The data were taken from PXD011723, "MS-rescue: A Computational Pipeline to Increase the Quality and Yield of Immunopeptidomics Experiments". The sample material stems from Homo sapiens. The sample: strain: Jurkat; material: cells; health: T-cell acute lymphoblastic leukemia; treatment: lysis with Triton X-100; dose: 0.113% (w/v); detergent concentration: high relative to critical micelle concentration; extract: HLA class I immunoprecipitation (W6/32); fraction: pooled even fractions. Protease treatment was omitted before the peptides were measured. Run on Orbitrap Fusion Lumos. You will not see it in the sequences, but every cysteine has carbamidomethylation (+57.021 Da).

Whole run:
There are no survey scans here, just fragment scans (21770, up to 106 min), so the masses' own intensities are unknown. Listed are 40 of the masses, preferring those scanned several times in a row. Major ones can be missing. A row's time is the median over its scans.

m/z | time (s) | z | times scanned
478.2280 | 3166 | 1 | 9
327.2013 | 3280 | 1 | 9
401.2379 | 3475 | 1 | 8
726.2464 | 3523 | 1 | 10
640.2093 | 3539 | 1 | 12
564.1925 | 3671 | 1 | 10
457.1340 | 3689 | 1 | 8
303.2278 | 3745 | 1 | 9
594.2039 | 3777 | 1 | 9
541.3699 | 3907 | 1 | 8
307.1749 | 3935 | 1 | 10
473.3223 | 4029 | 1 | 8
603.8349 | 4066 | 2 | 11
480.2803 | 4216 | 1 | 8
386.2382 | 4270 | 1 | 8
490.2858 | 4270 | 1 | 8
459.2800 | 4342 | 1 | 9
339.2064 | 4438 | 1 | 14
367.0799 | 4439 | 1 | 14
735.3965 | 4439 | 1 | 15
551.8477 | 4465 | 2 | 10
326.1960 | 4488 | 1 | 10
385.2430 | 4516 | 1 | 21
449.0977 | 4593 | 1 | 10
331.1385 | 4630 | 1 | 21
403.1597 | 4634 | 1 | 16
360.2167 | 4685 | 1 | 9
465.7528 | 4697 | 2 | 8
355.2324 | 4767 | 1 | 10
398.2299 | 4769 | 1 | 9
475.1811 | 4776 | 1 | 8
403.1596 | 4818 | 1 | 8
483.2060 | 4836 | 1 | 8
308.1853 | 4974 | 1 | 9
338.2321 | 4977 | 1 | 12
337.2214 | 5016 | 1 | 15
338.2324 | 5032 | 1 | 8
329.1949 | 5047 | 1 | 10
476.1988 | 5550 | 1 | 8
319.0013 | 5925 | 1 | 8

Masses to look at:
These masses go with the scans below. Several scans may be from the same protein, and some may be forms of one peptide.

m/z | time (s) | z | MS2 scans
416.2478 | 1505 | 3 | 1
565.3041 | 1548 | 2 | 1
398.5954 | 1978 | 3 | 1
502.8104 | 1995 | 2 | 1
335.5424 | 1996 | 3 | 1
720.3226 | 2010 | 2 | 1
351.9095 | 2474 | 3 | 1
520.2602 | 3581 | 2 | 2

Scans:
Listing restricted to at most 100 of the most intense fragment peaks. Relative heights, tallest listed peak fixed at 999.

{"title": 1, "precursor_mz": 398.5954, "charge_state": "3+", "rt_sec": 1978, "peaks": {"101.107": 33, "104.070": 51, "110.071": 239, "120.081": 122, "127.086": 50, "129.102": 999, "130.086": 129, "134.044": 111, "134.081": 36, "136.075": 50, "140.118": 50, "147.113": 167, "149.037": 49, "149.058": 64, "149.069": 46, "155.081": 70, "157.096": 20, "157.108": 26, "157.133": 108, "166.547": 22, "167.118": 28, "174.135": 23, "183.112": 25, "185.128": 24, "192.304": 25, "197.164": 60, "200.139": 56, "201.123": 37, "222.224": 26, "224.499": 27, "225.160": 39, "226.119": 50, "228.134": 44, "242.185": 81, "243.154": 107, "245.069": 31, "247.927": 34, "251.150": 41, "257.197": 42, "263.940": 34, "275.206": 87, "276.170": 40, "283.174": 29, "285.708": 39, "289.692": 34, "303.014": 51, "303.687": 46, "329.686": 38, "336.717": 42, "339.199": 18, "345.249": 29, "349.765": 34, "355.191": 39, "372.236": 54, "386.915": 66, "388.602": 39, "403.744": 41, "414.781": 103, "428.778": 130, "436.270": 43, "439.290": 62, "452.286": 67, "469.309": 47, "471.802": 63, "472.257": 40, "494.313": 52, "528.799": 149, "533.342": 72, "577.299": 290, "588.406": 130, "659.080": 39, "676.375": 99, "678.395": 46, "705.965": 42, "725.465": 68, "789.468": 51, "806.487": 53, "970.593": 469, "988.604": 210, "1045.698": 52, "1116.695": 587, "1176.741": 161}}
Fragment matches:
147.113: y1
275.206: y2
588.406: y5
725.465: y6
533.342: y9(2+)
242.185: b2
469.309: b4
303.687: b5(2+)
806.487: b7
403.744: b7(2+)
129.102: y1-18
130.086: y1-17
257.197: y2-18
225.160: b2-17
339.199: b3-17
452.286: b4-17
676.375: b6-17
789.468: b7-17
101.107: a1
110.071: H immonium
Best hit: KLNIHSIIKK
Confidence: near certain
Close rivals: none found
Protein: Dynamin-binding protein (DNMBP, Q6XZF7)

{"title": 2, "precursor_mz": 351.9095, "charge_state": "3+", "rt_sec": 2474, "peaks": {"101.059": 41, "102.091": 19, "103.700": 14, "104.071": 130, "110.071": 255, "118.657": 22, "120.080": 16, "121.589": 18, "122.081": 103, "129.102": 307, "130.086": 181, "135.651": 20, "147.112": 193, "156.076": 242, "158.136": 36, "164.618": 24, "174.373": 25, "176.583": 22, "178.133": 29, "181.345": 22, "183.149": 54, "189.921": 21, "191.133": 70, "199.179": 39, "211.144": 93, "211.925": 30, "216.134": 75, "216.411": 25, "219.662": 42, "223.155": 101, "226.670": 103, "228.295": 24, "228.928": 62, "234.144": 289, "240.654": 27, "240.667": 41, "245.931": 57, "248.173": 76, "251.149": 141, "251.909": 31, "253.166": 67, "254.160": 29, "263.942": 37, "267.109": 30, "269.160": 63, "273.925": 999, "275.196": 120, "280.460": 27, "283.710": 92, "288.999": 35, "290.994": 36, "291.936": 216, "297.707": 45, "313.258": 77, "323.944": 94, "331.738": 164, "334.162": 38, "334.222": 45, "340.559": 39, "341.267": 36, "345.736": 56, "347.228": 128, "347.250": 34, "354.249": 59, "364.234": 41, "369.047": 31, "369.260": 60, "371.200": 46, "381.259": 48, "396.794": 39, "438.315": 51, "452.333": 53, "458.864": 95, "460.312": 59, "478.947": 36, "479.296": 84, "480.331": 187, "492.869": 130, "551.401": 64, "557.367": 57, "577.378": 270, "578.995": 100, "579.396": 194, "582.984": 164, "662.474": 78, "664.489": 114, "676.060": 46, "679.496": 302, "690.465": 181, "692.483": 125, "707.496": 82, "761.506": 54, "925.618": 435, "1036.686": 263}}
Fragment matches:
147.112: y1
234.144: y2
347.228: y3
460.312: y4
557.367: y5
925.618: y8
297.707: b5(2+)
707.496: b6
354.249: b6(2+)
129.102: y1-18
130.086: y1-17
216.134: y2-18
381.259: b3-17
191.133: b3-17(2+)
480.331: b4-17
240.667: b4-17(2+)
577.378: b5-17
690.465: b6-17
345.736: b6-17(2+)
679.496: a6
369.260: int(LRV)
Best hit: KLRVPILSK
Confidence: near certain
Close rivals: none found
Protein: Lymphocyte cytosolic protein 2 (LCP2, Q13094)

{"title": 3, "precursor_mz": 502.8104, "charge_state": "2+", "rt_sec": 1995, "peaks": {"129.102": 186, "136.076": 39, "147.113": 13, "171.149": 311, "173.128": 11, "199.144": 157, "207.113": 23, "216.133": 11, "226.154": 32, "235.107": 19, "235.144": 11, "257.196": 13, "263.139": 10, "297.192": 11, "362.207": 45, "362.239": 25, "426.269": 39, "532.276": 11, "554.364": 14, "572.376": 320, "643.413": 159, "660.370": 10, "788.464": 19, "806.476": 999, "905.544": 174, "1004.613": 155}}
Fragment matches:
147.113: y1
362.239: y3
572.376: y5
643.413: y6
806.476: y7
905.544: y8
199.144: b2
362.207: b3
129.102: y1-18
257.196: y2-18
554.364: y5-18
788.464: y7-18
171.149: a2
1004.613: precursor
207.113: int(YA-28)
216.133: int(SK)
235.107: int(YA)
235.144: int(VY-28)
263.139: int(VY)
426.269: int(PLSK)
136.076: Y immonium
Best hit: VVYAPLSKK
Confidence: near certain
Close rivals: none found
Protein: Lymphoid-specific helicase (HELLS, Q9NRZ9)

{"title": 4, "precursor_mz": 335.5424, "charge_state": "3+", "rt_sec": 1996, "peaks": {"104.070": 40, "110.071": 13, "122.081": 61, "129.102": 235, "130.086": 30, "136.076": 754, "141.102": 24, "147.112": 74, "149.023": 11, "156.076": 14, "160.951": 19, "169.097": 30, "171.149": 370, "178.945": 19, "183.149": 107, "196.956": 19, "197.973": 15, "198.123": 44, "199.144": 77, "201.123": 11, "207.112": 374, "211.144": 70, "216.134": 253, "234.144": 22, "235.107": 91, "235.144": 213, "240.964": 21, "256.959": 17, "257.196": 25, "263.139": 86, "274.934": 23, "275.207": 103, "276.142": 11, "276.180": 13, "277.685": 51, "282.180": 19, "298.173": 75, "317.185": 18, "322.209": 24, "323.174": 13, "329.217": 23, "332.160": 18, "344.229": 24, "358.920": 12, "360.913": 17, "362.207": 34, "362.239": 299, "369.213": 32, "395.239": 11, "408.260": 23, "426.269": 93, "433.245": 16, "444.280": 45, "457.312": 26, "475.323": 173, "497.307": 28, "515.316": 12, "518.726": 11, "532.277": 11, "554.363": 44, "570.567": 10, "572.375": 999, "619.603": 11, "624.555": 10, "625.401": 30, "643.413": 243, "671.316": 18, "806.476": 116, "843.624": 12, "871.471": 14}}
Same neutral mass as scan 3, in a different charge state and at about the same time. The peaks in common include that scan's b2, b3, y1, y3, y5, y6 and y7.
Fragment matches:
147.112: y1
275.207: y2
362.239: y3
475.323: y4
572.375: y5
643.413: y6
322.209: y6(2+)
806.476: y7
199.144: b2
362.207: b3
433.245: b4
129.102: y1-18
130.086: y1-17
257.196: y2-18
344.229: y3-18
457.312: y4-18
554.363: y5-18
277.685: y5-18(2+)
625.401: y6-18
171.149: a2
141.102: int(AP-28)
169.097: int(AP)
183.149: int(PL-28)
198.123: int(SK-18)
201.123: int(LS)
207.112: int(YA-28)
211.144: int(PL)
216.134: int(SK)
235.107: int(YA)
235.144: int(VY-28)
263.139: int(VY)
282.180: int(APL)
298.173: int(PLS)
329.217: int(LSK)
332.160: int(YAP)
369.213: int(APLS)
426.269: int(PLSK)
136.076: Y immonium
Best hit: VVYAPLSKK
Confidence: near certain
Close rivals: none found
Protein: Lymphoid-specific helicase (HELLS, Q9NRZ9)

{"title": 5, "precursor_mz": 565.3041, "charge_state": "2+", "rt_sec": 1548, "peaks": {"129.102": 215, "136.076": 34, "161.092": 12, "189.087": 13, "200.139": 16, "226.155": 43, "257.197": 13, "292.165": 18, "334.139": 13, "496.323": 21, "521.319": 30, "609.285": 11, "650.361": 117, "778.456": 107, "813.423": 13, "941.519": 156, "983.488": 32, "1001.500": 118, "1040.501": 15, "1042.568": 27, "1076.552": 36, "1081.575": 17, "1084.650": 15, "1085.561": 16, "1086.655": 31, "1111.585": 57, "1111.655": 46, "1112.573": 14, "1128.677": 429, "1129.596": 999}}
Fragment matches:
521.319: y4
650.361: y5
778.456: y6
941.519: y7
1042.568: y8
189.087: b2
609.285: b5
983.488: b8
129.102: y1-18
334.139: b3-18
161.092: a2
1129.596: precursor
136.076: Y immonium
Best hit: STYKEAFRK
Confidence: near certain
Close rivals: none found
Protein: Phosphomevalonate kinase (PMVK, Q15126)

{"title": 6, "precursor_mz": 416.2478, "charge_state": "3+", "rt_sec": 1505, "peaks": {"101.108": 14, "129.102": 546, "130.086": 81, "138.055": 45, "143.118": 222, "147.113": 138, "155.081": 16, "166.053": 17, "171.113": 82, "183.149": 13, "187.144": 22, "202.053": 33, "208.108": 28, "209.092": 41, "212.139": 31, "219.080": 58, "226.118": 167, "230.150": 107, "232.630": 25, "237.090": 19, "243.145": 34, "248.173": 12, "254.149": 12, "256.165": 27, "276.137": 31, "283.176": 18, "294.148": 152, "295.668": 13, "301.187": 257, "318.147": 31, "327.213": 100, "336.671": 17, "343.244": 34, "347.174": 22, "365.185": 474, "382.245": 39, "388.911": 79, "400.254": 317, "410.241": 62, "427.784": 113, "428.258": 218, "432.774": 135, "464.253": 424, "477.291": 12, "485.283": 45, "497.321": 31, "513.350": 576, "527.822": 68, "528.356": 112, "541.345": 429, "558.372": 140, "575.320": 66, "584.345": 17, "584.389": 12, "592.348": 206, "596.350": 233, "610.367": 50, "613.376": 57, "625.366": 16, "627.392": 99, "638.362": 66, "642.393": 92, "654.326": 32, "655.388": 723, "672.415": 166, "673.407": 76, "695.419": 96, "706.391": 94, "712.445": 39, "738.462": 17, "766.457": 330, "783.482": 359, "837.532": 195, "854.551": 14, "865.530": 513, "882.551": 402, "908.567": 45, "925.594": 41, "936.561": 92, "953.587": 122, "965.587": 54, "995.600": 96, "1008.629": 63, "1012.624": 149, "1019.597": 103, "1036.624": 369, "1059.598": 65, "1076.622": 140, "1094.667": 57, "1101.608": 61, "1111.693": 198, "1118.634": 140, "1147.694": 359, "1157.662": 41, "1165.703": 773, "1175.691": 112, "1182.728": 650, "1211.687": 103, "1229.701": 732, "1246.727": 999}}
Fragment matches:
147.113: y1
294.148: y2
365.185: y3
464.253: y4
232.630: y4(2+)
592.348: y5
706.391: y6
410.241: y7(2+)
1076.622: y9
1175.691: y10
171.113: b2
327.213: b3
428.258: b4
541.345: b5
655.388: b6
783.482: b7
882.551: b8
953.587: b9
129.102: y1-18
130.086: y1-17
230.150: y2-64
276.137: y2-18
301.187: y3-64
347.174: y3-18
400.254: y4-64
575.320: y5-17
642.393: y6-64
1012.624: y9-64
1059.598: y9-17
1111.693: y10-64
638.362: b6-17
766.457: b7-17
865.530: b8-17
432.774: b8-18(2+)
936.561: b9-17
1036.624: b10-64
143.118: a2
513.350: a5
627.392: a6
854.551: a8
925.594: a9
1246.727: precursor
318.147: int(VAM[+15.9949])
485.283: int(RTLN)
101.108: K immonium
Best hit: AVRTLNKVAM[+15.9949]K
Confidence: near certain
Close rivals: none found
Protein: Coatomer subunit gamma-1 (COPG1, Q9Y678) (or a close relative)

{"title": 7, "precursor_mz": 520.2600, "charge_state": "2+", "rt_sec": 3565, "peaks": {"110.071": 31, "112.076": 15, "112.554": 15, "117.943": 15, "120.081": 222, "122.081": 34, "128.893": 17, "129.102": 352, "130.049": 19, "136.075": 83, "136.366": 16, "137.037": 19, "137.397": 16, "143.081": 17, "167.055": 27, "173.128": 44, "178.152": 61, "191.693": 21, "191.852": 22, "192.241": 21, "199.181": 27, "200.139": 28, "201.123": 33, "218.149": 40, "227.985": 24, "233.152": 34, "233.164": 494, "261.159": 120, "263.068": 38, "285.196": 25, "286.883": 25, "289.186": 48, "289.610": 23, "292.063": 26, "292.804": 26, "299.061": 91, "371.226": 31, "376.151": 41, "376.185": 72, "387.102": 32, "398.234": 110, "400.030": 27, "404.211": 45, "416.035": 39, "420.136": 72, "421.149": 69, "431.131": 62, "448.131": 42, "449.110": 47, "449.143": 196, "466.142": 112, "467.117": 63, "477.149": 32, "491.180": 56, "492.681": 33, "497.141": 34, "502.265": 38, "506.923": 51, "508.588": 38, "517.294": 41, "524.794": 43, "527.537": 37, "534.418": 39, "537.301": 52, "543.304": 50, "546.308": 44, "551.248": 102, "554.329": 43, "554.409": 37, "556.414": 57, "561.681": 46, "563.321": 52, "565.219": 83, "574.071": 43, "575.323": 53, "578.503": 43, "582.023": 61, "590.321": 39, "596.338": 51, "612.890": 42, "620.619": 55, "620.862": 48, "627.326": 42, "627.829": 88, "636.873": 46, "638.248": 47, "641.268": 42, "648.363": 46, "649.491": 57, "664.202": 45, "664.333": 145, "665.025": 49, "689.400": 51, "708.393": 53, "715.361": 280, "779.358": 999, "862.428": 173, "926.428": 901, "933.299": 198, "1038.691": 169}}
Fragment matches:
218.149: y2
289.186: y3
404.211: y4
551.248: y5
664.333: y6
779.358: y7
926.428: y8
261.159: b2
376.185: b3
200.139: y2-18
201.123: y2-17
715.361: y7-64
862.428: y8-64
233.164: a2
376.151: int(DLM[+15.9949])
491.180: int(DLM[+15.9949]D)
120.081: F immonium
Best hit: IFDLM[+15.9949]DAKA
Confidence: near certain
Close rivals: none found
Protein: Serine/threonine-protein kinase Nek7 (NEK7, Q8TDX7)

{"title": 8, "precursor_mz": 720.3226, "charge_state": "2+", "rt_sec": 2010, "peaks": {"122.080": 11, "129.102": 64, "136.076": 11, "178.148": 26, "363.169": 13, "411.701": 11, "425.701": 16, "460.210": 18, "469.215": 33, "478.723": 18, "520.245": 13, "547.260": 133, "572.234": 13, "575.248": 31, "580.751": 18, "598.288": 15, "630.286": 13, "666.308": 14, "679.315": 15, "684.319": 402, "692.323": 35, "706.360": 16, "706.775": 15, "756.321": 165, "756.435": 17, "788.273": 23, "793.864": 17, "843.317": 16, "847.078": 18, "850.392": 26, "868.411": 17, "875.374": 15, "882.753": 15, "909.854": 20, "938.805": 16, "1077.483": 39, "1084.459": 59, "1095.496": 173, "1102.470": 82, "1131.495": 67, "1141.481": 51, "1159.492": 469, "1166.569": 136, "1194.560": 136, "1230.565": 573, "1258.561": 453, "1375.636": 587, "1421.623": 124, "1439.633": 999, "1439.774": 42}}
Fragment matches:
572.234: y5
756.321: y7
547.260: b4
684.319: b5
868.411: b7
1102.470: b9
1159.492: b10
1258.561: b11
692.323: y7-64
875.374: y8-18
666.308: b5-18
850.392: b7-18
425.701: b7-18(2+)
469.215: b8-18(2+)
1084.459: b9-18
1095.496: b10-64
1141.481: b10-18
1194.560: b11-64
1131.495: a10
1230.565: a11
1439.633: precursor
575.248: int(PSSM[+15.9949]GV)
136.076: Y immonium
Best hit: FRQDHPSSM[+15.9949]GVY
Confidence: near certain
Close rivals: none found
Protein: RNA-binding protein EWS (EWSR1, Q01844)

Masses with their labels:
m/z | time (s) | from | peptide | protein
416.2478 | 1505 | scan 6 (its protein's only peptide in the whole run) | AVRTLNKVAM[+15.9949]K | COPG1 (or a close relative) (rests on one peptide)
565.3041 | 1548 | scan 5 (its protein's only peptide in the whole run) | STYKEAFRK | PMVK (rests on one peptide)
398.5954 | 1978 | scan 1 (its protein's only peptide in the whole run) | KLNIHSIIKK | DNMBP (rests on one peptide)
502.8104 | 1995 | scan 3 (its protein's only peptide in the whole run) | VVYAPLSKK | HELLS (rests on one peptide)
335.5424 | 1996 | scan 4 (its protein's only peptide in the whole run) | VVYAPLSKK | HELLS (rests on one peptide)
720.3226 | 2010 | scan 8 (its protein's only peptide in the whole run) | FRQDHPSSM[+15.9949]GVY | EWSR1 (rests on one peptide)
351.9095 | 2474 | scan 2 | KLRVPILSK | LCP2
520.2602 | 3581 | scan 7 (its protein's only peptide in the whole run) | IFDLM[+15.9949]DAKA | NEK7 (rests on one peptide)